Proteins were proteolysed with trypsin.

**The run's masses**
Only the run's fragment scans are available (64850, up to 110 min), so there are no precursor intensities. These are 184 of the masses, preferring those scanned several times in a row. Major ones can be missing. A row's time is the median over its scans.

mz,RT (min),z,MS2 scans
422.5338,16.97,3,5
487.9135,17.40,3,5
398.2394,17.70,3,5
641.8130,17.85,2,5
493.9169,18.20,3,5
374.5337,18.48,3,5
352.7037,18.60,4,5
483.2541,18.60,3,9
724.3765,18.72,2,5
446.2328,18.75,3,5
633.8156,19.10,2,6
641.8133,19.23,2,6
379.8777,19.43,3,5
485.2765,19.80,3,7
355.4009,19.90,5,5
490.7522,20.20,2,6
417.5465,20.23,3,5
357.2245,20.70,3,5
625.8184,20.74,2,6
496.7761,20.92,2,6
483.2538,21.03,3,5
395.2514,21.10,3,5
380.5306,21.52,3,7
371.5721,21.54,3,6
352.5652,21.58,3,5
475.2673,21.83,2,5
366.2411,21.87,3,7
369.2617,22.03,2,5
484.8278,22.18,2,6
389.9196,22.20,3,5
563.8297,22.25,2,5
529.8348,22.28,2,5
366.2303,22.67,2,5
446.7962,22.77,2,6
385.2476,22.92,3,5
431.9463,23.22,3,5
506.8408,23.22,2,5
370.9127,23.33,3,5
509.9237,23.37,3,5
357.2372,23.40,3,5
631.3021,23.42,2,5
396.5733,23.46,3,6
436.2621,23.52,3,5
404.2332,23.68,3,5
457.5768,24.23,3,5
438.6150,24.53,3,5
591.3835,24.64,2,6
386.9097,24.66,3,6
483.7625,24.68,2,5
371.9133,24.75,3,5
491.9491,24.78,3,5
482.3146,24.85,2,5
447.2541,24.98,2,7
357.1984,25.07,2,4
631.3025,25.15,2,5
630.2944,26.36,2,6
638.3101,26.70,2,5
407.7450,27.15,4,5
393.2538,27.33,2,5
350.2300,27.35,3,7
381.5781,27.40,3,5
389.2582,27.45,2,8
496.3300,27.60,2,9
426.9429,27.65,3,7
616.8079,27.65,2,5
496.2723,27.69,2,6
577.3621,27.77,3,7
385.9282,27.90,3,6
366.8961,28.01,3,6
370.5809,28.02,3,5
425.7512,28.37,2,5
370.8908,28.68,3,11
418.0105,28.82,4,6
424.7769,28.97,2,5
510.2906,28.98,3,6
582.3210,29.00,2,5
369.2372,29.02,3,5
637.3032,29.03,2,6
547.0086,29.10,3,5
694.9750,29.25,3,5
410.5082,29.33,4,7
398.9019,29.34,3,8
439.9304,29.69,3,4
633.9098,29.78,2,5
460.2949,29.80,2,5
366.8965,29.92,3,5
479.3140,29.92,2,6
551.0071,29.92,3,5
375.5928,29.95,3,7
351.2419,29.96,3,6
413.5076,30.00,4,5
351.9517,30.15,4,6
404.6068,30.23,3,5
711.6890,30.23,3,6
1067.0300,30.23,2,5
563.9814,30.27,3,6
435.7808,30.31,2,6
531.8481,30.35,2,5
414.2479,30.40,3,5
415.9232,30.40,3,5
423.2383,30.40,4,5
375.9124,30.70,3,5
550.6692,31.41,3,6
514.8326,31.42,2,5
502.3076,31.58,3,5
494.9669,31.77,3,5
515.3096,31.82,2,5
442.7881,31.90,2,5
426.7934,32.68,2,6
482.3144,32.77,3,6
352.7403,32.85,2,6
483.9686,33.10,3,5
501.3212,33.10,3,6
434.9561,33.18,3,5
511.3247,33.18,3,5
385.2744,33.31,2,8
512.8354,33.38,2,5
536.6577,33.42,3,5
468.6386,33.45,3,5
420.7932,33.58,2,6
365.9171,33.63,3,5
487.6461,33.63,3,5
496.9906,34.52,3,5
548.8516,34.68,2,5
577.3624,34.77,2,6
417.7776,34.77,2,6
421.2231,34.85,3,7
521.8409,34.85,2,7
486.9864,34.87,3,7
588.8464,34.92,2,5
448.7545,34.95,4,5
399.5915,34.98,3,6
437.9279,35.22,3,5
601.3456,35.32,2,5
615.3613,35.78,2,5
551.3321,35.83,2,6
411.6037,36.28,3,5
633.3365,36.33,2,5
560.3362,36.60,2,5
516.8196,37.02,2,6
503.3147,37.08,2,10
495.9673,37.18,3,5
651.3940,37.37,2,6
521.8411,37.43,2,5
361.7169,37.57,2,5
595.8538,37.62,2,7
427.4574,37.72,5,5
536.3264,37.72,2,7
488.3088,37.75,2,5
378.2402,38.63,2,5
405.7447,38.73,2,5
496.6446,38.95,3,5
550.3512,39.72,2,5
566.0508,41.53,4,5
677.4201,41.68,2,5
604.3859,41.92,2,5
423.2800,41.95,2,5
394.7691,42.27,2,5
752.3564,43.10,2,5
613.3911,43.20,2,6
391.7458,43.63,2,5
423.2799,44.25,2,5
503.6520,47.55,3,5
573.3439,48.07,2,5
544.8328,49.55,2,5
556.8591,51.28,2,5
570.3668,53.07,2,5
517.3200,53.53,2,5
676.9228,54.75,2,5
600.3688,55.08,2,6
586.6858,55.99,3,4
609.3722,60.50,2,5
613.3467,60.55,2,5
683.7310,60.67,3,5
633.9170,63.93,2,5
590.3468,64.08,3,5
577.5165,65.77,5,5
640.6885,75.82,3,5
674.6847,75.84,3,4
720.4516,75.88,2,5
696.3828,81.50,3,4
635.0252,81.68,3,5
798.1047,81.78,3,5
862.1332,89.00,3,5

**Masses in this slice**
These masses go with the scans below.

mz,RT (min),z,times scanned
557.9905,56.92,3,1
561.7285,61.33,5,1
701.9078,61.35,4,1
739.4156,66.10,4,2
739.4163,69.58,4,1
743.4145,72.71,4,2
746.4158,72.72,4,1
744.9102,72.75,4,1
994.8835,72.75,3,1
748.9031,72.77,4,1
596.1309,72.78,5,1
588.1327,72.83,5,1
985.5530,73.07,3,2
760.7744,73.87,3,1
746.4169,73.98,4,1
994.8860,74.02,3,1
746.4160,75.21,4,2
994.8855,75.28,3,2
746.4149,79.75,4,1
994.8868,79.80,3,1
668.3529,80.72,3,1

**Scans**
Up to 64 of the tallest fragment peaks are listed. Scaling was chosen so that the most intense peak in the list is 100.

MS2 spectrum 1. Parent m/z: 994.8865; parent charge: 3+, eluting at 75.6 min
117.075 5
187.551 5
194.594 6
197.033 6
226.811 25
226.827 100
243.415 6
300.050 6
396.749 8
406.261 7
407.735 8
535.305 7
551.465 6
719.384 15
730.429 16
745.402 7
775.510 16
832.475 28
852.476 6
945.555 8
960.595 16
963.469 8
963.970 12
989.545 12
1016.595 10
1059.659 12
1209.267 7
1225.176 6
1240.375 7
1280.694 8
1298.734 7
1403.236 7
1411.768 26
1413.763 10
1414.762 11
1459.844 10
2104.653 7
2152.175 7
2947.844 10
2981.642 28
Annotated peaks: {"b1": 406.261, "b2": 535.305, "b4": 719.384, "y11^2+": 730.429, "y4": 775.510, "b5": 832.475, "b6": 945.555, "y6": 960.595, "b7": 1016.595, "y7": 1059.659, "b9": 1280.694, "y11": 1459.844}
First choice: (+304.21)-TT(+27.99)PSIIAYTQDGETLVGQPAK(+304.21)R, high, 85%

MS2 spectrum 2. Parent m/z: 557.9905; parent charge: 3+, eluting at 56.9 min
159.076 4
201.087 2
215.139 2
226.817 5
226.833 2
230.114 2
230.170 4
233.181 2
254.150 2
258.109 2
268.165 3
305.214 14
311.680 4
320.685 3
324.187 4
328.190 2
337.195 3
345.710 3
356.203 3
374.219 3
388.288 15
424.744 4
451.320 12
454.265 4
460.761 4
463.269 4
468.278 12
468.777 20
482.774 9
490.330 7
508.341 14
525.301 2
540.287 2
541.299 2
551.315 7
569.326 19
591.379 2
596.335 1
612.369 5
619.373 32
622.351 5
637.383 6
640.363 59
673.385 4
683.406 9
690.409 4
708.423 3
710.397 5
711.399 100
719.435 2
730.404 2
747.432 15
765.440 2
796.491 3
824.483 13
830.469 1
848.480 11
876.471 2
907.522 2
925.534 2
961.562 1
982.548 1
Annotated peaks: {"tag ion": 305.214, "y4-H2O^2+": 345.710, "y1": 451.320, "y6^2+": 468.278, "y2-H2O": 490.330, "y2": 508.341, "y3-H2O": 619.373, "y3": 637.383, "y4-H2O": 690.409, "y4": 708.423}
First choice: (+304.21)-FDLGLNAEGK(+304.21), very high, 99%

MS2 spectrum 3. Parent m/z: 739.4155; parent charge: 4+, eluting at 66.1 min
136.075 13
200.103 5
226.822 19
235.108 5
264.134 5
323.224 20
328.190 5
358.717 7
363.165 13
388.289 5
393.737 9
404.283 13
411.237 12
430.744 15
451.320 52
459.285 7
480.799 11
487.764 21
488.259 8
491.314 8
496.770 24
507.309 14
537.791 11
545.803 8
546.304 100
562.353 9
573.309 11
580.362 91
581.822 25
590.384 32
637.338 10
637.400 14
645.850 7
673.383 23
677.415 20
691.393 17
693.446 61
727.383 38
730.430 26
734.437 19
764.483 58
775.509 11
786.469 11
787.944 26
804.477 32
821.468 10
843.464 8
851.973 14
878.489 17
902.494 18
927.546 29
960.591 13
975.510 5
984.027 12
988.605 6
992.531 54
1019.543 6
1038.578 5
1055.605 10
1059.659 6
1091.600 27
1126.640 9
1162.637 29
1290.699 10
Against scan 1, the neutral mass is about 28.00 Da lighter. The peaks in common include scan 1's y4, y6, y7 and y11^2+. Shifted by that mass: scan 1's b2 to 507.309, b4 to 691.393, b5 to 804.477, b7 to 988.605.
Annotated peaks: {"Y immonium": 136.075, "y3^3+": 226.822, "y6^2+": 480.799, "b2": 507.309, "y9^2+": 637.400, "b4-H2O": 673.383, "b4": 691.393, "y11^2+": 730.430, "y4": 775.509, "b5-H2O": 786.469, "y12^2+": 787.944, "b5": 804.477, "y13-NH3^2+": 843.464, "y13^2+": 851.973, "y14^2+": 902.494, "y6": 960.591, "y15-NH3^2+": 975.510, "y15^2+": 984.027, "b7": 988.605, "y16^2+": 1019.543, "y7": 1059.659}
First choice: (+304.21)-TTPSIIAYTQDGETLVGQPAK(+304.21)R, very high, 99%
Probable co-eluting peptide: (+304.21)-VSVSGSGNVAQYAIEK(+304.21) [z=3] - y1 451.320, b2 491.314, y2 580.362, b3 590.384, b4 677.415, y3 693.446, b5 734.437, y4 764.483, b6 821.468, b7 878.489, y5 927.546, b8 992.531, y6 1055.605, b9 1091.600, y7 1126.640, b10 1162.637, b11 1290.699

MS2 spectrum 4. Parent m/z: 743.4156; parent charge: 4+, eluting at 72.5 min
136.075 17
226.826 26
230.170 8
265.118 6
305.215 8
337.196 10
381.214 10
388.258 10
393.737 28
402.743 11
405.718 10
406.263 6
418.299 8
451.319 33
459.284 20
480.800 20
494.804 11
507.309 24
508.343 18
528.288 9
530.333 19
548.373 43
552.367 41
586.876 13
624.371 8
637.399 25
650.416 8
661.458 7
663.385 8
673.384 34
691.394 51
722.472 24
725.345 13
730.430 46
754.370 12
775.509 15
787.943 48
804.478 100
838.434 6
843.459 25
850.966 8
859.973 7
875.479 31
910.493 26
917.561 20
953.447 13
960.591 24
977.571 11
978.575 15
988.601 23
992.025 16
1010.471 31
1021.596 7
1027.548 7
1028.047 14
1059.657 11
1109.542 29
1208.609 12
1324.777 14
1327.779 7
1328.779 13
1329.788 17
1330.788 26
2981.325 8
Annotated peaks: none
First choice: none found

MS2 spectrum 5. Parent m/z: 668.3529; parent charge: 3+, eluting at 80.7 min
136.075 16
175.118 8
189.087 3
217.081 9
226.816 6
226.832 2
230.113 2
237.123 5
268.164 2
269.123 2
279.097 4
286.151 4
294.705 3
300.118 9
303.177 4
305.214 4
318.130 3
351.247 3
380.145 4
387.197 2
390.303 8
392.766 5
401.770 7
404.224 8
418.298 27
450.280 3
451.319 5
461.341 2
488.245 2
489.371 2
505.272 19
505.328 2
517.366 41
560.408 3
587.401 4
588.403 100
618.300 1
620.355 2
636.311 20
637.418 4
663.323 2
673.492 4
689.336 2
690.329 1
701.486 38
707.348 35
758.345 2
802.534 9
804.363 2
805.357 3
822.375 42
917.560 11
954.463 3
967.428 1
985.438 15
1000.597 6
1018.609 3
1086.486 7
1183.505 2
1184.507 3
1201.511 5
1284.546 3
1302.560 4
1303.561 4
Annotated peaks: {"Y immonium": 136.075, "y1": 175.118, "int. TD-CO": 189.087, "int. TD": 217.081, "int. TQ": 230.113, "int. YD": 279.097, "y2-NH3": 286.151, "int. TDT-H2O": 300.118, "y2": 303.177, "tag ion": 305.214, "int. TDT": 318.130, "int. DTY": 380.145, "y3-NH3": 387.197, "a1": 390.303, "y3": 404.224, "b1": 418.298, "y4-NH3": 488.245, "a2": 489.371, "y4": 505.272, "b2": 517.366, "a3": 560.408, "b3": 588.403, "y5-H2O": 618.300, "y5": 636.311, "a4": 673.492, "y6-H2O": 689.336, "y6-NH3": 690.329, "b4": 701.486, "y6": 707.348, "b5": 802.534, "y7-H2O": 804.363, "y7": 822.375, "b6": 917.560, "y8-H2O": 967.428, "y8": 985.438, "b7-H2O": 1000.597, "b7": 1018.609, "y9": 1086.486, "y10-H2O": 1183.505, "y10-H2O isotope": 1184.507, "y10": 1201.511, "y11-H2O": 1284.546, "y11": 1302.560, "y11 isotope": 1303.561}
First choice: (+304.21)-IVAITDTYDAMTTQR, very high, 99%

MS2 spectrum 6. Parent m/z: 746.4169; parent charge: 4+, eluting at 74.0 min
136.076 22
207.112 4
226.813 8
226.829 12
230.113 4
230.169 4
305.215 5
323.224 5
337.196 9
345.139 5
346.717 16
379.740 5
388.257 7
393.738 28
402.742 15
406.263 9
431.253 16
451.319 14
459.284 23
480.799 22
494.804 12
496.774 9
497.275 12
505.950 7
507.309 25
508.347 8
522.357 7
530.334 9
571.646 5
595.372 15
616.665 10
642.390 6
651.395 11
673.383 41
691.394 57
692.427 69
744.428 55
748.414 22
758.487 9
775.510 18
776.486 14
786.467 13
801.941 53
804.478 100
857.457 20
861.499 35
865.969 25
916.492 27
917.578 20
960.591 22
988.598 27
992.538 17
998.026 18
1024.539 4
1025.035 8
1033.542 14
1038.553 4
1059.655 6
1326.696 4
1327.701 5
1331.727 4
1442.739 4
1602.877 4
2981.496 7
The same neutral mass as scan 1, in a different charge state, but 2 min earlier. A modification may sit on another residue here, which would move the fragments between the two sites. The peaks in common include scan 1's b1, y4, y6 and y7.
Annotated peaks: {"Y immonium": 136.076, "int. TQ": 230.113, "tag ion": 305.215, "int. TQD": 345.139, "y4^2+": 388.257, "b1": 406.263, "y6^2+": 480.799, "b2": 507.309, "y7^2+": 530.334, "y9-H2O^2+": 642.390, "y9^2+": 651.395, "b4-H2O": 673.383, "b4": 691.394, "y11^2+": 744.428, "y4-NH3": 758.487, "y4": 775.510, "a5": 776.486, "b5-H2O": 786.467, "y12^2+": 801.941, "b5": 804.478, "y13-NH3^2+": 857.457, "y13^2+": 865.969, "y14^2+": 916.492, "y6": 960.591, "b7": 988.598, "y15^2+": 998.026, "y16-H2O^2+": 1024.539, "y16-NH3^2+": 1025.035, "y16^2+": 1033.542, "y7": 1059.655, "y12": 1602.877}
First choice: (+304.21)-TTPSIIAYTQDGET(+27.99)LVGQPAK(+304.21)R, high, 85%

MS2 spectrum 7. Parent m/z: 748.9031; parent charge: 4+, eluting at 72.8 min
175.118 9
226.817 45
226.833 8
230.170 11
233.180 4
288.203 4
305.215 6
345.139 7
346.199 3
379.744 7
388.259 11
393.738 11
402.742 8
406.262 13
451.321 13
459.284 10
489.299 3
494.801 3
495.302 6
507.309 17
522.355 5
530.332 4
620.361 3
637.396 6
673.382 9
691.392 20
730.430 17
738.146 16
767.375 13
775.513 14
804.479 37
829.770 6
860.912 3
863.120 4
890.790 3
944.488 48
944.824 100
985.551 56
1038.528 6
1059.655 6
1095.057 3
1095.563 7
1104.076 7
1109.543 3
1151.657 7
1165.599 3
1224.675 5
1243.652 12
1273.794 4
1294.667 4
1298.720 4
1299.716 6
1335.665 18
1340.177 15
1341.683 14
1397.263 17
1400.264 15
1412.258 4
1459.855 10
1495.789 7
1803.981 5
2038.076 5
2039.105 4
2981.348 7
Against scan 3, the neutral mass is about 37.95 Da heavier. Shared peaks include that scan's b2, b4, b5, y4, y7, y9^2+ and y11^2+. Shifted by that mass, divided by the ion's charge: that scan's y16^2+ to 1038.528.
Annotated peaks: {"y1": 175.118, "tag ion": 305.215, "y4-NH3^2+": 379.744, "y4^2+": 388.259, "b1": 406.262, "b2-H2O": 489.299, "b2": 507.309, "y7^2+": 530.332, "y9^2+": 637.396, "b4-H2O": 673.382, "b4": 691.392, "y11^2+": 730.430, "y4": 775.513, "b5": 804.479, "y21^3+": 863.120, "y16^2+": 1038.528, "y7": 1059.655, "y17^2+": 1095.057, "y17^2+ isotope": 1095.563, "b8": 1151.657, "y20^2+": 1243.652, "y9": 1273.794, "y11": 1459.855}
First choice: (+304.21)-TTPSIIAYTQDGETLVGQPAK(+304.21)R + a calcium ion in place of two protons (+37.947 Da) (site open), high, 90%

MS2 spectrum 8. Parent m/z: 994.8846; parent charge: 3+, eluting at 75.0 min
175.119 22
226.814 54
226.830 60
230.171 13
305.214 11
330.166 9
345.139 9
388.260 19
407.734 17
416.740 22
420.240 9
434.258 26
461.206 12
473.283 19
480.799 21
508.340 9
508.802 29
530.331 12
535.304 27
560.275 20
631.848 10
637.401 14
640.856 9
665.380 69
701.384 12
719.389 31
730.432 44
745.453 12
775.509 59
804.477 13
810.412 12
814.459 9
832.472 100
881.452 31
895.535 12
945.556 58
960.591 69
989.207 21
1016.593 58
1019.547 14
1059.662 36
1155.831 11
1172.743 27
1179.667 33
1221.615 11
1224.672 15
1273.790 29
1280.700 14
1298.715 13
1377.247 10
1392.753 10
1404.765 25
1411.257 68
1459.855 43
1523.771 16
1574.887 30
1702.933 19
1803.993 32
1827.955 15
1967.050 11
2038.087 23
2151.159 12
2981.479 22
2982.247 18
Same precursor as scan 1. A modification may sit on another residue here, which would move the fragments between the two sites. The peaks in common include scan 1's b6, b7, b9, y4, y6, y7, y11 and y11^2+.
Annotated peaks: {"y1": 175.119, "tag ion": 305.214, "int. TQD": 345.139, "y4^2+": 388.260, "b1": 434.258, "y6^2+": 480.799, "y7^2+": 530.331, "b2": 535.304, "y9^2+": 637.401, "b4-H2O": 701.384, "b4": 719.389, "y11^2+": 730.432, "y4": 775.509, "a5": 804.477, "b5-H2O": 814.459, "b5": 832.472, "b6": 945.556, "y6": 960.591, "precursor-NH3^3+": 989.207, "b7": 1016.593, "y16^2+": 1019.547, "y7": 1059.662, "y8": 1172.743, "b8": 1179.667, "y20^2+": 1224.672, "y9": 1273.790, "b9": 1280.700, "b21^2+": 1404.765, "y11": 1459.855, "y12": 1574.887, "y13": 1702.933, "y14": 1803.993, "y15": 1967.050, "y16": 2038.087, "y17": 2151.159}
First choice: (+304.21)-T(+27.99)TPSIIAYTQDGETLVGQPAK(+304.21)R, high, 90%

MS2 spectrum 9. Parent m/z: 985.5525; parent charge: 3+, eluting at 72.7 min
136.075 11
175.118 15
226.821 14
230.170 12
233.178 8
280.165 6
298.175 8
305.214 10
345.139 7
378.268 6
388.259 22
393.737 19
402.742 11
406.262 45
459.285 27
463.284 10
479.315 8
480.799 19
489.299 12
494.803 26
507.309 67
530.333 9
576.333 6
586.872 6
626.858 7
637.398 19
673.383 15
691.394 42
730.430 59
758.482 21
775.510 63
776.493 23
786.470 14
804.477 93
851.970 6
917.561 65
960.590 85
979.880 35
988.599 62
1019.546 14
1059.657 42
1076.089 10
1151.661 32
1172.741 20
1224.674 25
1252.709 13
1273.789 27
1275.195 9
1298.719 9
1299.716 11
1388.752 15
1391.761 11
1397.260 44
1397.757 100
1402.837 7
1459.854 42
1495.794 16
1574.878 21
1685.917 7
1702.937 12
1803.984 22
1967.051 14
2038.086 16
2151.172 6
Same neutral mass as scan 3, at another charge, but 7 min later. The peaks in common include scan 3's y4, y6, y6^2+, y7, y9^2+, y11^2+, y13^2+ and y16^2+.
Annotated peaks: {"Y immonium": 136.075, "y1": 175.118, "int. PSI-H2O": 280.165, "int. PSI": 298.175, "tag ion": 305.214, "int. TQD": 345.139, "a1": 378.268, "y4^2+": 388.259, "b1": 406.262, "a2": 479.315, "y6^2+": 480.799, "b2-H2O": 489.299, "b2": 507.309, "y7^2+": 530.333, "y8^2+": 586.872, "y9^2+": 637.398, "b4-H2O": 673.383, "b4": 691.394, "y11^2+": 730.430, "y4-NH3": 758.482, "y4": 775.510, "b5-H2O": 786.470, "b5": 804.477, "y13^2+": 851.970, "b6": 917.561, "y6": 960.590, "precursor-NH3^3+": 979.880, "b7": 988.599, "y16^2+": 1019.546, "y7": 1059.657, "y17^2+": 1076.089, "b8": 1151.661, "y8": 1172.741, "y20^2+": 1224.674, "b9": 1252.709, "y9": 1273.789, "y21^2+": 1275.195, "y10": 1402.837, "y11": 1459.854, "b11": 1495.794, "y12": 1574.878, "y13-NH3": 1685.917, "y13": 1702.937, "y14": 1803.984, "y15": 1967.051, "y16": 2038.086, "y17": 2151.172}
First choice: (+304.21)-TTPSIIAYTQDGETLVGQPAK(+304.21)R, very high, 99%

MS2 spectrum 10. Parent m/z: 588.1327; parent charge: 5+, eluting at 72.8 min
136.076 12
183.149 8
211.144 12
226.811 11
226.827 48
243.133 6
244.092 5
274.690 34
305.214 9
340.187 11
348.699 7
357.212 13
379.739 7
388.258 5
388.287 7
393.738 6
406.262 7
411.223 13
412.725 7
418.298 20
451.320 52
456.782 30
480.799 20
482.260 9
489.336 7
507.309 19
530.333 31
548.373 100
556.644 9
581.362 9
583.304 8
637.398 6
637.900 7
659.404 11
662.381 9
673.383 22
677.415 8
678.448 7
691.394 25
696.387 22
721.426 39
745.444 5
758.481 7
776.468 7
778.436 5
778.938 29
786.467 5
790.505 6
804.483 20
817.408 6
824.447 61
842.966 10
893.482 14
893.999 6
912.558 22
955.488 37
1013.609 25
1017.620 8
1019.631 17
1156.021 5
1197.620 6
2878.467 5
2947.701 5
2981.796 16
Compared with scan 3, this peptide measures about 18.01 Da lighter. Recurring here: scan 3's b2, b4, b5, y3^3+, y6^2+ and y9^2+. Shifted by that mass, divided by the ion's charge: scan 3's y11^2+ to 721.426, y12^2+ to 778.938, y13^2+ to 842.966, y14^2+ to 893.482.
Annotated peaks: {"Y immonium": 136.076, "y3^3+": 226.827, "tag ion": 305.214, "y4^2+": 388.258, "b1": 406.262, "y6^2+": 480.799, "b2": 507.309, "y7^2+": 530.333, "y9^2+": 637.398, "y9^2+ isotope": 637.900, "b4-H2O": 673.383, "b4": 691.394, "y11^2+": 721.426, "y4-NH3": 758.481, "y19^3+": 778.436, "y12^2+": 778.938, "b5-H2O": 786.467, "b5": 804.483, "y13^2+": 842.966, "y14^2+": 893.482}
First choice: (+304.21)-TTPSIIAYTQDGE(-18.01)TLVGQPAK(+304.21)R, moderate, 80%; alternatively (+304.21)-TTPSIIAYTQDGET(-18.01)LVGQPAK(+304.21)R, very low, 5%
The fragments leave the site open.

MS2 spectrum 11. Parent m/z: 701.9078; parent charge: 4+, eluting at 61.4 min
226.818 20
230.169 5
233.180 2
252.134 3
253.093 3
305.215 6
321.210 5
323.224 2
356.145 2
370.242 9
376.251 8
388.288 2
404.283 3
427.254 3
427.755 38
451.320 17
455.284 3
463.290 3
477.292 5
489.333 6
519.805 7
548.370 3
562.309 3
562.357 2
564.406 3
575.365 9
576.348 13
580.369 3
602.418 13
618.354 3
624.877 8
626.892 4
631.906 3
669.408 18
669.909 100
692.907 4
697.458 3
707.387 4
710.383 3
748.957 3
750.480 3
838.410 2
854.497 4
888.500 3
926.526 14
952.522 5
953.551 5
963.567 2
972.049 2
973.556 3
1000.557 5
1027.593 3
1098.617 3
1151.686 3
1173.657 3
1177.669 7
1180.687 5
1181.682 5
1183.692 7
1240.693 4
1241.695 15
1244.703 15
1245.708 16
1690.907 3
Annotated peaks: {"tag ion": 305.215, "int. PEE": 356.145, "b4^2+": 370.242, "b1": 376.251, "b5^2+": 427.755, "y1": 451.320, "b6^2+": 477.292, "b2": 489.333, "y4^2+": 575.365, "b3": 602.418, "y5^2+": 631.906, "y7^2+": 748.957, "b5": 854.497, "y10^2+": 926.526}
First choice: (+304.21)-ALIHDVPEEYAIHK(+304.21)EK(+304.21), very high, 99%

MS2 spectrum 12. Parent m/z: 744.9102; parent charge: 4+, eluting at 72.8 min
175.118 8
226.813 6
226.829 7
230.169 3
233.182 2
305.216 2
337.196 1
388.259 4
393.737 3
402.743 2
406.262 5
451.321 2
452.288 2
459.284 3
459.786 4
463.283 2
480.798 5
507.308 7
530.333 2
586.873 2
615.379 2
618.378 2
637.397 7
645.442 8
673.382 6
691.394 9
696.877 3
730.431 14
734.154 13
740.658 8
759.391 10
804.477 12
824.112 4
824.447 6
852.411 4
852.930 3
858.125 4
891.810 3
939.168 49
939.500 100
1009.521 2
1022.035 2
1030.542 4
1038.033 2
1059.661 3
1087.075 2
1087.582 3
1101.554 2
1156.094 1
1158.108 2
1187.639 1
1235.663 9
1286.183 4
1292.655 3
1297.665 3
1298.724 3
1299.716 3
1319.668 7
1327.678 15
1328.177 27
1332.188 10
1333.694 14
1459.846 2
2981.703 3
Relative to scan 9, the neutral mass is about 21.98 Da heavier. Recurring here: that scan's y4^2+, y6^2+, y7, y7^2+, y8^2+, y9^2+, y11 and y11^2+. Shifted by that mass, divided by the ion's charge: that scan's y16^2+ to 1030.542, y17^2+ to 1087.075, y20^2+ to 1235.663, y21^2+ to 1286.183.
Annotated peaks: {"y1": 175.118, "tag ion": 305.216, "y4^2+": 388.259, "b1": 406.262, "y5^2+": 452.288, "y6^2+": 480.798, "b2": 507.308, "y7^2+": 530.333, "y8^2+": 586.873, "y9^2+": 637.397, "b4-H2O": 673.382, "b4": 691.394, "y11^2+": 730.431, "precursor-NH3^4+": 740.658, "b5": 804.477, "y20^3+": 824.112, "y20^3+ isotope": 824.447, "y16^2+": 1030.542, "y7": 1059.661, "y17^2+": 1087.075, "y17^2+ isotope": 1087.582, "y20^2+": 1235.663, "y21^2+": 1286.183, "y11": 1459.846}
First choice: (+304.21)-TTPSIIAYTQDGETLVGQPAK(+304.21)R and a sodium ion in place of a proton (+21.982 Da), position not fixed by the fragments, high, 90%

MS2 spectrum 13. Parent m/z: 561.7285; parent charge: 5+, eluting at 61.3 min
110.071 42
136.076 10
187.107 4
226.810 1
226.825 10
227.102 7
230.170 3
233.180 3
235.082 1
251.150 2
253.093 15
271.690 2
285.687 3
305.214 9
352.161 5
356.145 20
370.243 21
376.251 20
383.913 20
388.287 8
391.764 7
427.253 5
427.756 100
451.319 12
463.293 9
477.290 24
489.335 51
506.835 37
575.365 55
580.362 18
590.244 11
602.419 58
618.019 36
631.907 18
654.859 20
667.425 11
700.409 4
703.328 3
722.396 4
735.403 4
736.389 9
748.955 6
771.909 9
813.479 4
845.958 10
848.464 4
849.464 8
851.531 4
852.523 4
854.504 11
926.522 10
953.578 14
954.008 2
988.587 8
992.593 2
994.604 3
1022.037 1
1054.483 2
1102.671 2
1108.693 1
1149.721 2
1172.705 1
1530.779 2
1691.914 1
Same neutral mass as scan 11, in a different charge state and at about the same time. The peaks in common include that scan's b5, b5^2+, b6^2+, y1, y4^2+, y5^2+, y7^2+ and y10^2+.
Annotated peaks: {"H immonium": 110.071, "Y immonium": 136.076, "int. PE": 227.102, "int. IH": 251.150, "int. HD": 253.093, "tag ion": 305.214, "int. HDV": 352.161, "int. PEE": 356.145, "b4^2+": 370.243, "b1": 376.251, "y4^3+": 383.913, "b5^2+": 427.756, "y1": 451.319, "b6^2+": 477.290, "b2": 489.335, "y3^2+": 506.835, "y4^2+": 575.365, "y2": 580.362, "int. PEEYA": 590.244, "b3": 602.419, "y10^3+": 618.019, "y5^2+": 631.907, "b9^2+": 654.859, "y6^2+": 667.425, "int. PEEYAI": 703.328, "b10^2+": 736.389, "y7^2+": 748.955, "b11^2+": 771.909, "y8^2+": 813.479, "b5": 854.504, "y10^2+": 926.522, "b6": 953.578, "y4": 1149.721}
First choice: (+304.21)-ALIHDVPEEYAIHK(+304.21)EK(+304.21), very high, 99%

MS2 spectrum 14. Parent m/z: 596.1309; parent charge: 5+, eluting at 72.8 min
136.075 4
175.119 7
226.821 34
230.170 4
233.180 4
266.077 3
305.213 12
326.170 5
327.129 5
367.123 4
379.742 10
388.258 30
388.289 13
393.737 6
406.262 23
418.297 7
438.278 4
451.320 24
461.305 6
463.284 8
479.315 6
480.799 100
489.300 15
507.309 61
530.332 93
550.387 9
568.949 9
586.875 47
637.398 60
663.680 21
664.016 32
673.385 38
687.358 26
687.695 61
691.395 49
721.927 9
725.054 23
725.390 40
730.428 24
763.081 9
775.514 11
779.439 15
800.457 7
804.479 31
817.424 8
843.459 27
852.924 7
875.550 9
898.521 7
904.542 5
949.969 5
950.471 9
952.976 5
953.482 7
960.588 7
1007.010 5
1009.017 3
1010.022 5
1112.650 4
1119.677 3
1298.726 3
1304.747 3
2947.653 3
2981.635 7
The same neutral mass as scan 12, in a different charge state and at about the same time. The peaks in common include scan 12's b5, y1, y4^2+, y6^2+, y7^2+, y8^2+, y9^2+ and y11^2+.
Annotated peaks: {"Y immonium": 136.075, "y1": 175.119, "y3^3+": 226.821, "int. QD(+21.98)": 266.077, "tag ion": 305.213, "int. TQD(+21.98)": 367.123, "y4-NH3^2+": 379.742, "y4^2+": 388.258, "b1": 406.262, "a2": 479.315, "y6^2+": 480.799, "b2-H2O": 489.300, "b2": 507.309, "y7^2+": 530.332, "y8^2+": 586.875, "y9^2+": 637.398, "y15^3+": 663.680, "y15^3+ isotope": 664.016, "b4-H2O": 673.385, "y16^3+": 687.358, "y16^3+ isotope": 687.695, "b4": 691.395, "y17^3+": 725.054, "y17^3+ isotope": 725.390, "y11^2+": 730.428, "y4": 775.514, "b5": 804.479, "y6": 960.588}
First choice: (+304.21)-TTPSIIAYTQDGETLVGQPAK(+304.21)R with a sodium ion in place of a proton (+21.982 Da) (unlocalised), high, 90%

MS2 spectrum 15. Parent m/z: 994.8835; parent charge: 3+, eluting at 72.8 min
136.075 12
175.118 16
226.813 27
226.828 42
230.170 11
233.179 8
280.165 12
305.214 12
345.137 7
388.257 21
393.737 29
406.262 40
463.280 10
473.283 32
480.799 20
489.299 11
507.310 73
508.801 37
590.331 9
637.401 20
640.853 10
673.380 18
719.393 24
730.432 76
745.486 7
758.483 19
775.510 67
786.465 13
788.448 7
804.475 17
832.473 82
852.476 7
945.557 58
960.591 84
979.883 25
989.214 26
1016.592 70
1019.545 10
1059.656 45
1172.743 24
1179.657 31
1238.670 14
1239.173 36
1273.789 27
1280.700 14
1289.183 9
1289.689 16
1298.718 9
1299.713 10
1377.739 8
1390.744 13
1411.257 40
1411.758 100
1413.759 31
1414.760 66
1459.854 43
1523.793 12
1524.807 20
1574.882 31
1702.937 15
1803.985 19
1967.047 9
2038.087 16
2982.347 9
Same precursor as scan 8, but 2 min earlier. A modification may sit on another residue here, which would move the fragments between the two sites. Shared peaks include scan 8's y11, y11^2+, y12, y13, y14, y15, y16 and y16^2+.
Annotated peaks: {"Y immonium": 136.075, "y1": 175.118, "tag ion": 305.214, "int. TQD": 345.137, "y4^2+": 388.257, "b1": 406.262, "y6^2+": 480.799, "b2-H2O": 489.299, "b2": 507.310, "y9^2+": 637.401, "b4": 719.393, "y11^2+": 730.432, "y4-NH3": 758.483, "y4": 775.510, "a5": 804.475, "b5": 832.473, "b6": 945.557, "y6": 960.591, "precursor-NH3^3+": 989.214, "b7": 1016.592, "y16^2+": 1019.545, "y7": 1059.656, "y8": 1172.743, "b8": 1179.657, "y20^2+": 1238.670, "y20^2+ isotope": 1239.173, "y9": 1273.789, "b9": 1280.700, "y21^2+": 1289.183, "y21^2+ isotope": 1289.689, "b10-H2O": 1390.744, "y11": 1459.854, "b11": 1523.793, "b11 isotope": 1524.807, "y12": 1574.882, "y13": 1702.937, "y14": 1803.985, "y15": 1967.047, "y16": 2038.087}
First choice: (+304.21)-TTPS(+27.99)IIAYTQDGETLVGQPAK(+304.21)R, moderate, 80%

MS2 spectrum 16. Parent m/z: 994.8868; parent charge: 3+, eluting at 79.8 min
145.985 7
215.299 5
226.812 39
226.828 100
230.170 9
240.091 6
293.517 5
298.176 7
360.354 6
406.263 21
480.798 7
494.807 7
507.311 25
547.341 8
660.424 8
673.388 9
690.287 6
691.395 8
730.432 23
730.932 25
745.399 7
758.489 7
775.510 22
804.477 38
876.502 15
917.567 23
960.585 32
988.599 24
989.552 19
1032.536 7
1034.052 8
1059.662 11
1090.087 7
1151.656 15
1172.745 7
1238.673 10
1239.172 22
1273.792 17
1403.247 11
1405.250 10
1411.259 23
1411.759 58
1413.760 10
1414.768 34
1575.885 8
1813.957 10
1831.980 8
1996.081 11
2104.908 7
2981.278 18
The same neutral mass as scan 6, at another charge, but 6 min later. A modification may sit on another residue here, which would move the fragments between the two sites. Recurring here: that scan's b2, b4, b5, b7, y4, y6, y6^2+ and y7.
Annotated peaks: {"int. PSI": 298.176, "b1": 406.263, "y6^2+": 480.798, "b2": 507.311, "b4-H2O": 673.388, "b4": 691.395, "y11^2+": 730.432, "y11^2+ isotope": 730.932, "y4-NH3": 758.489, "y4": 775.510, "b5": 804.477, "b6": 917.567, "y6": 960.585, "b7": 988.599, "y7": 1059.662, "y17^2+": 1090.087, "b8": 1151.656, "y8": 1172.745, "y20^2+": 1238.673, "y20^2+ isotope": 1239.172, "y9": 1273.792, "y14-H2O": 1813.957, "y14": 1831.980}
First choice: (+304.21)-TTPSIIAYT(+27.99)QDGETLVGQPAK(+304.21)R, high, 85%

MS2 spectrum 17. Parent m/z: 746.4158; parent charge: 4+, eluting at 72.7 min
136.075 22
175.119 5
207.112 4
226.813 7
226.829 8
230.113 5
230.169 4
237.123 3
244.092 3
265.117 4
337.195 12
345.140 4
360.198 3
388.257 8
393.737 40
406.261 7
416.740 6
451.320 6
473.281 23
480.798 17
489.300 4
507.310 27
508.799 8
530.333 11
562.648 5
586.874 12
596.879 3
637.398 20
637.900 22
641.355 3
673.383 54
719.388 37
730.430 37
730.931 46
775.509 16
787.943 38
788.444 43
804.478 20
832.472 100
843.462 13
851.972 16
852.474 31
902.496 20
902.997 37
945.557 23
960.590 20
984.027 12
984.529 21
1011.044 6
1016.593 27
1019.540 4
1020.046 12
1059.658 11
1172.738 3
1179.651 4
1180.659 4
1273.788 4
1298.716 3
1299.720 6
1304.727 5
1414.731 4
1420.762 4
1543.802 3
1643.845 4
Same neutral mass as scan 8, in a different charge state, but 2 min earlier. A modification may sit on another residue here, which would move the fragments between the two sites. Shared peaks include scan 8's y6^2+, y7, y7^2+, y8, y9, y9^2+, y11^2+ and y16^2+.
Annotated peaks: {"Y immonium": 136.075, "y1": 175.119, "int. TQ": 230.113, "int. YT-CO": 237.123, "int. QD": 244.092, "int. YT": 265.117, "int. TQD": 345.140, "y4^2+": 388.257, "b1": 406.261, "y6^2+": 480.798, "b2-H2O": 489.300, "b2": 507.310, "y7^2+": 530.333, "y8^2+": 586.874, "y9^2+": 637.398, "y9^2+ isotope": 637.900, "b4": 719.388, "y11^2+": 730.430, "y11^2+ isotope": 730.931, "y4": 775.509, "y12^2+": 787.943, "y12^2+ isotope": 788.444, "a5": 804.478, "b5": 832.472, "y13-NH3^2+": 843.462, "y13^2+": 851.972, "y13^2+ isotope": 852.474, "y14^2+": 902.496, "y14^2+ isotope": 902.997, "b6": 945.557, "y6": 960.590, "y15^2+": 984.027, "y15^2+ isotope": 984.529, "b7": 1016.593, "y16^2+": 1019.540, "y7": 1059.658, "y8": 1172.738, "b8": 1179.651, "b8 isotope": 1180.659, "y9": 1273.788}
First choice: (+304.21)-TTPS(+27.99)IIAYTQDGETLVGQPAK(+304.21)R, high, 90%

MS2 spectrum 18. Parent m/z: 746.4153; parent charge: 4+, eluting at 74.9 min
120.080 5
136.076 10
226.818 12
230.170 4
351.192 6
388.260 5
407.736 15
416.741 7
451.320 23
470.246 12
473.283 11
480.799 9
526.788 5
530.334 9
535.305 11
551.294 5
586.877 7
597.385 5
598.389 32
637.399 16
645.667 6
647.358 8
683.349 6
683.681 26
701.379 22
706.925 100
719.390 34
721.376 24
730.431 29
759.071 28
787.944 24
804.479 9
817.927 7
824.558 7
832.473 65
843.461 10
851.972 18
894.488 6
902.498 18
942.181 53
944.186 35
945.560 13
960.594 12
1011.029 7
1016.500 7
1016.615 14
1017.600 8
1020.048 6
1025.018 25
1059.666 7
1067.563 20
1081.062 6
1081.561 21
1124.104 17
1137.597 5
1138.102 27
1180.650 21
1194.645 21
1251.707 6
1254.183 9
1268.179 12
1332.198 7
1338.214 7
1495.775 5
Annotated peaks: {"Y immonium": 136.076, "y4^2+": 388.260, "y6^2+": 480.799, "y7^2+": 530.334, "b2": 535.305, "y8^2+": 586.877, "y9^2+": 637.399, "b4-H2O": 701.379, "b4": 719.390, "y11^2+": 730.431, "y12^2+": 787.944, "a5": 804.479, "b5": 832.473, "y13-NH3^2+": 843.461, "y13^2+": 851.972, "y14^2+": 902.498, "b6": 945.560, "y6": 960.594, "y16-NH3^2+": 1011.029, "y7": 1059.666}
First choice: (+304.21)-T(+27.99)TPSIIAYTQDGETLVGQPAK(+304.21)R, low, 45%; alternatively (+304.21)-TT(+27.99)PSIIAYTQDGETLVGQPAK(+304.21)R, low, 45%
The fragments leave the site open.

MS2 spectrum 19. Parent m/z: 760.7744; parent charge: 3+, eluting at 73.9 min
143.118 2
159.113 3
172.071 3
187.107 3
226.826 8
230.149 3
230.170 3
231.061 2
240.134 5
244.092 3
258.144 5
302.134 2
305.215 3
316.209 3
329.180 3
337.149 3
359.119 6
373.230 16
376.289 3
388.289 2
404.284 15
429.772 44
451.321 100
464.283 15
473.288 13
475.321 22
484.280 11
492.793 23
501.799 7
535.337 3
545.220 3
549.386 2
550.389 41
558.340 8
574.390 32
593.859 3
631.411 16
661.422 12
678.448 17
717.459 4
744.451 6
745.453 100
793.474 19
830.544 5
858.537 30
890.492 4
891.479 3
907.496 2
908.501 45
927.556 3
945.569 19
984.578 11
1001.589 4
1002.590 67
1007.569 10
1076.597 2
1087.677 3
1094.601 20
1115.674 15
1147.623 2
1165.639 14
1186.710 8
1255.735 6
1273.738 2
Annotated peaks: {"int. SV-CO": 159.113, "int. GN": 172.071, "int. SV": 187.107, "int. DD": 231.061, "int. ISG-H2O": 240.134, "int. DQ": 244.092, "int. ISG": 258.144, "int. SVD": 302.134, "tag ion": 305.215, "int. SGIA": 329.180, "int. DDQ": 359.119, "a1": 376.289, "b1": 404.284, "y1": 451.321, "b2": 475.321, "y2": 550.389, "b3": 574.390, "b4": 631.411, "y3-NH3": 661.422, "y3": 678.448, "a5": 717.459, "b5": 745.453, "y4": 793.474, "a6": 830.544, "b6": 858.537, "y5-H2O": 890.492, "y5-NH3": 891.479, "y5": 908.501, "b7-H2O": 927.556, "b7": 945.569, "b8-H2O": 984.578, "b8": 1002.590, "y6": 1007.569, "y7-H2O": 1076.597, "a9": 1087.677, "y7": 1094.601, "b9": 1115.674, "y8-H2O": 1147.623, "y8": 1165.639, "b10": 1186.710, "b11-H2O": 1255.735, "b11": 1273.738}
First choice: (+304.21)-VAVGNISGIASVDDQVK(+304.21), very high, 99%

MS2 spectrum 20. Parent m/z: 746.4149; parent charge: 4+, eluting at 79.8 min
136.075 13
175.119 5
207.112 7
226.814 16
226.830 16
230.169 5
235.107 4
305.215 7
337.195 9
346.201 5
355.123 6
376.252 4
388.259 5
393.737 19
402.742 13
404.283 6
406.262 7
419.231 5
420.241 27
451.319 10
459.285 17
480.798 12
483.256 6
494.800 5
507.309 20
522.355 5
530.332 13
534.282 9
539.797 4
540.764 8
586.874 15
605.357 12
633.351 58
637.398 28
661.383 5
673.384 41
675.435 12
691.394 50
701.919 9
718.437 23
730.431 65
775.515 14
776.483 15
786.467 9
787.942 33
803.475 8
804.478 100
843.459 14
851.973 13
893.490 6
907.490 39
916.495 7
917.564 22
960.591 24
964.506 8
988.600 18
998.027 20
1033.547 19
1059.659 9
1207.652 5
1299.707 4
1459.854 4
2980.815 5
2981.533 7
Same neutral mass as scan 8, at another charge, but 5 min later. A modification may sit on another residue here, which would move the fragments between the two sites. Shared peaks include that scan's y4^2+, y6, y6^2+, y7, y7^2+, y9^2+, y11 and y11^2+.
Annotated peaks: {"Y immonium": 136.075, "y1": 175.119, "int. AY-CO": 207.112, "int. AY": 235.107, "tag ion": 305.215, "y4^2+": 388.259, "b1": 406.262, "y6^2+": 480.798, "b2": 507.309, "y7^2+": 530.332, "y8^2+": 586.874, "y9^2+": 637.398, "b4-H2O": 673.384, "b4": 691.394, "y10^2+": 701.919, "y11^2+": 730.431, "y4": 775.515, "a5": 776.483, "b5-H2O": 786.467, "y12^2+": 787.942, "b5": 804.478, "y13-NH3^2+": 843.459, "y13^2+": 851.973, "y14-H2O^2+": 907.490, "y14^2+": 916.495, "b6": 917.564, "y6": 960.591, "b7": 988.600, "y15^2+": 998.027, "y16^2+": 1033.547, "y7": 1059.659, "y11": 1459.854}
First choice: (+304.21)-TTPSIIAYT(+27.99)QDGETLVGQPAK(+304.21)R, high, 90%

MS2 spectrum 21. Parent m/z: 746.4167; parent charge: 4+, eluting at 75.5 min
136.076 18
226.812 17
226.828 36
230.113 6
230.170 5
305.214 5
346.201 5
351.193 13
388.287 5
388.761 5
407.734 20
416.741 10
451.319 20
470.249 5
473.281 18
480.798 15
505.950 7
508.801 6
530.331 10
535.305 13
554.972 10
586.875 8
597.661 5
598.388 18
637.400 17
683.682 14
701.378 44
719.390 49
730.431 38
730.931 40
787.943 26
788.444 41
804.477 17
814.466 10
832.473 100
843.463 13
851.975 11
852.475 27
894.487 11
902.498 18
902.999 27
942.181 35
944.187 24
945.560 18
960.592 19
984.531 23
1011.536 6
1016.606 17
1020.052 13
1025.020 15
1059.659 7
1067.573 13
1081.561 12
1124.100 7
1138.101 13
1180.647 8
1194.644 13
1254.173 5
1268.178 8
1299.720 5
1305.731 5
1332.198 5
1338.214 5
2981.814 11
Annotated peaks: {"Y immonium": 136.076, "int. TQ": 230.113, "tag ion": 305.214, "y6^2+": 480.798, "y7^2+": 530.331, "b2": 535.305, "y8^2+": 586.875, "y9^2+": 637.400, "b4-H2O": 701.378, "b4": 719.390, "y11^2+": 730.431, "y11^2+ isotope": 730.931, "y12^2+": 787.943, "y12^2+ isotope": 788.444, "a5": 804.477, "b5-H2O": 814.466, "b5": 832.473, "y13-NH3^2+": 843.463, "y13^2+": 851.975, "y14^2+": 902.498, "y14^2+ isotope": 902.999, "b6": 945.560, "y6": 960.592, "y7": 1059.659, "y17-NH3^2+": 1067.573}
First choice: (+304.21)-T(+27.99)TPSIIAYTQDGETLVGQPAK(+304.21)R, low, 45%; alternatively (+304.21)-TT(+27.99)PSIIAYTQDGETLVGQPAK(+304.21)R, low, 45%
The fragments leave the site open.

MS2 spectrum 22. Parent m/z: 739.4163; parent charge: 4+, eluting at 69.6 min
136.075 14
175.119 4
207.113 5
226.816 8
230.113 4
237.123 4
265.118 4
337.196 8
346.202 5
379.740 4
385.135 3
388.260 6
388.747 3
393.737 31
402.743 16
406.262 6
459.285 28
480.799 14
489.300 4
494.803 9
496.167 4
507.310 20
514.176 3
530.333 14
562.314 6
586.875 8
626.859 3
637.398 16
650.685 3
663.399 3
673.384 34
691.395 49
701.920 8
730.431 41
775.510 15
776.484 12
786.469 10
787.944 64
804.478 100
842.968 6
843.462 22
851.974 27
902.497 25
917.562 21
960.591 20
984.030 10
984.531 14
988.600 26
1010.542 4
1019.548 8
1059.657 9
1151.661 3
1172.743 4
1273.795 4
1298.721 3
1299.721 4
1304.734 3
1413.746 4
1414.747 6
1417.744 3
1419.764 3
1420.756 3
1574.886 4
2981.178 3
The same neutral mass as scan 9, at another charge, but 3 min earlier. Recurring here: that scan's y8, y8^2+, y9, y9^2+, y11^2+, y12, y13^2+ and y16^2+.
Annotated peaks: {"Y immonium": 136.075, "y1": 175.119, "int. TQ": 230.113, "int. YT-CO": 237.123, "int. YT": 265.118, "y4^2+": 388.260, "b1": 406.262, "y6^2+": 480.799, "b2-H2O": 489.300, "b2": 507.310, "y7^2+": 530.333, "y8^2+": 586.875, "y9^2+": 637.398, "a4": 663.399, "b4-H2O": 673.384, "b4": 691.395, "y10^2+": 701.920, "y11^2+": 730.431, "y4": 775.510, "a5": 776.484, "b5-H2O": 786.469, "y12^2+": 787.944, "b5": 804.478, "y13-H2O^2+": 842.968, "y13-NH3^2+": 843.462, "y13^2+": 851.974, "y14^2+": 902.497, "b6": 917.562, "y6": 960.591, "y15^2+": 984.030, "y15^2+ isotope": 984.531, "b7": 988.600, "y16-H2O^2+": 1010.542, "y16^2+": 1019.548, "y7": 1059.657, "b8": 1151.661, "y8": 1172.743, "y9": 1273.795, "y12": 1574.886}
First choice: (+304.21)-TTPSIIAYTQDGETLVGQPAK(+304.21)R, very high, 99%

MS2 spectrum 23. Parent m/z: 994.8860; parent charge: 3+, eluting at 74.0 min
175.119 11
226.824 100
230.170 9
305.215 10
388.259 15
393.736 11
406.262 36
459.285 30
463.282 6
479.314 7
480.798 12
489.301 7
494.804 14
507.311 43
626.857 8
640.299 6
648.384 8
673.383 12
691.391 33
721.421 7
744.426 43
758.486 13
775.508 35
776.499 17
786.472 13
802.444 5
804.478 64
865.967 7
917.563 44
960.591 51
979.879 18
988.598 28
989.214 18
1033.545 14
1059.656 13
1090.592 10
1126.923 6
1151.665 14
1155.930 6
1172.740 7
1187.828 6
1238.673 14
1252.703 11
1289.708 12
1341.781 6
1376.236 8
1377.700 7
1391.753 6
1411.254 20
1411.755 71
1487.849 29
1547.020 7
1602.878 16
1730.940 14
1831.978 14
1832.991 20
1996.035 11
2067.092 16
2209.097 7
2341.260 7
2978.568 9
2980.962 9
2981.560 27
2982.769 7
The same precursor as scan 1, but 2 min earlier. A modification may sit on another residue here, which would move the fragments between the two sites. The peaks in common include that scan's b1, y4, y6 and y7.
Annotated peaks: {"y1": 175.119, "tag ion": 305.215, "y4^2+": 388.259, "b1": 406.262, "a2": 479.314, "y6^2+": 480.798, "b2-H2O": 489.301, "b2": 507.311, "b4-H2O": 673.383, "b4": 691.391, "y11^2+": 744.426, "y4-NH3": 758.486, "y4": 775.508, "b5-H2O": 786.472, "b5": 804.478, "y13^2+": 865.967, "b6": 917.563, "y6": 960.591, "b7": 988.598, "precursor-NH3^3+": 989.214, "y16^2+": 1033.545, "y7": 1059.656, "b8": 1151.665, "y8": 1172.740, "y20^2+": 1238.673, "b9": 1252.703, "y11": 1487.849, "y12": 1602.878, "y13": 1730.940, "y14": 1831.978, "y14 isotope": 1832.991}
First choice: (+304.21)-TTPSIIAYTQDGET(+27.99)LVGQPAK(+304.21)R, high, 85%

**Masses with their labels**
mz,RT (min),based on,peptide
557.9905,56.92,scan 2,(+304.21)-FDLGLNAEGK(+304.21)
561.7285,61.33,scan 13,(+304.21)-ALIHDVPEEYAIHK(+304.21)EK(+304.21)
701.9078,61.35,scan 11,(+304.21)-ALIHDVPEEYAIHK(+304.21)EK(+304.21)
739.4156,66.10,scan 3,(+304.21)-TTPSIIAYTQDGETLVGQPAK(+304.21)R
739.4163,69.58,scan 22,(+304.21)-TTPSIIAYTQDGETLVGQPAK(+304.21)R
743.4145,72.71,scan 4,unlabelled
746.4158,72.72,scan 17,(+304.21)-TTPS(+27.99)IIAYTQDGETLVGQPAK(+304.21)R
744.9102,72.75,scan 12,"(+304.21)-TTPSIIAYTQDGETLVGQPAK(+304.21)R plus a sodium ion in place of a proton (+21.982 Da), site not determined"
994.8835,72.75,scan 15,(+304.21)-TTPS(+27.99)IIAYTQDGETLVGQPAK(+304.21)R (uncertain)
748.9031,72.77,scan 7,(+304.21)-TTPSIIAYTQDGETLVGQPAK(+304.21)R + a calcium ion in place of two protons (+37.947 Da) (site open)
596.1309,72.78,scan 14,"(+304.21)-TTPSIIAYTQDGETLVGQPAK(+304.21)R, carrying a sodium ion in place of a proton (+21.982 Da) at an undetermined site"
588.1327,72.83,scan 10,(+304.21)-TTPSIIAYTQDGE(-18.01)TLVGQPAK(+304.21)R (site uncertain)
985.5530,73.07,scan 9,(+304.21)-TTPSIIAYTQDGETLVGQPAK(+304.21)R
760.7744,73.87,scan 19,(+304.21)-VAVGNISGIASVDDQVK(+304.21)
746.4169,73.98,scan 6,(+304.21)-TTPSIIAYTQDGET(+27.99)LVGQPAK(+304.21)R
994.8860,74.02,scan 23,(+304.21)-TTPSIIAYTQDGET(+27.99)LVGQPAK(+304.21)R
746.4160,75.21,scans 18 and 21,(+304.21)-T(+27.99)TPSIIAYTQDGETLVGQPAK(+304.21)R (site uncertain)
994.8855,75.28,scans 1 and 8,(+304.21)-T(+27.99)TPSIIAYTQDGETLVGQPAK(+304.21)R
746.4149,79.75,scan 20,(+304.21)-TTPSIIAYT(+27.99)QDGETLVGQPAK(+304.21)R
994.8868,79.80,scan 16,(+304.21)-TTPSIIAYT(+27.99)QDGETLVGQPAK(+304.21)R
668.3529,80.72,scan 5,(+304.21)-IVAITDTYDAMTTQR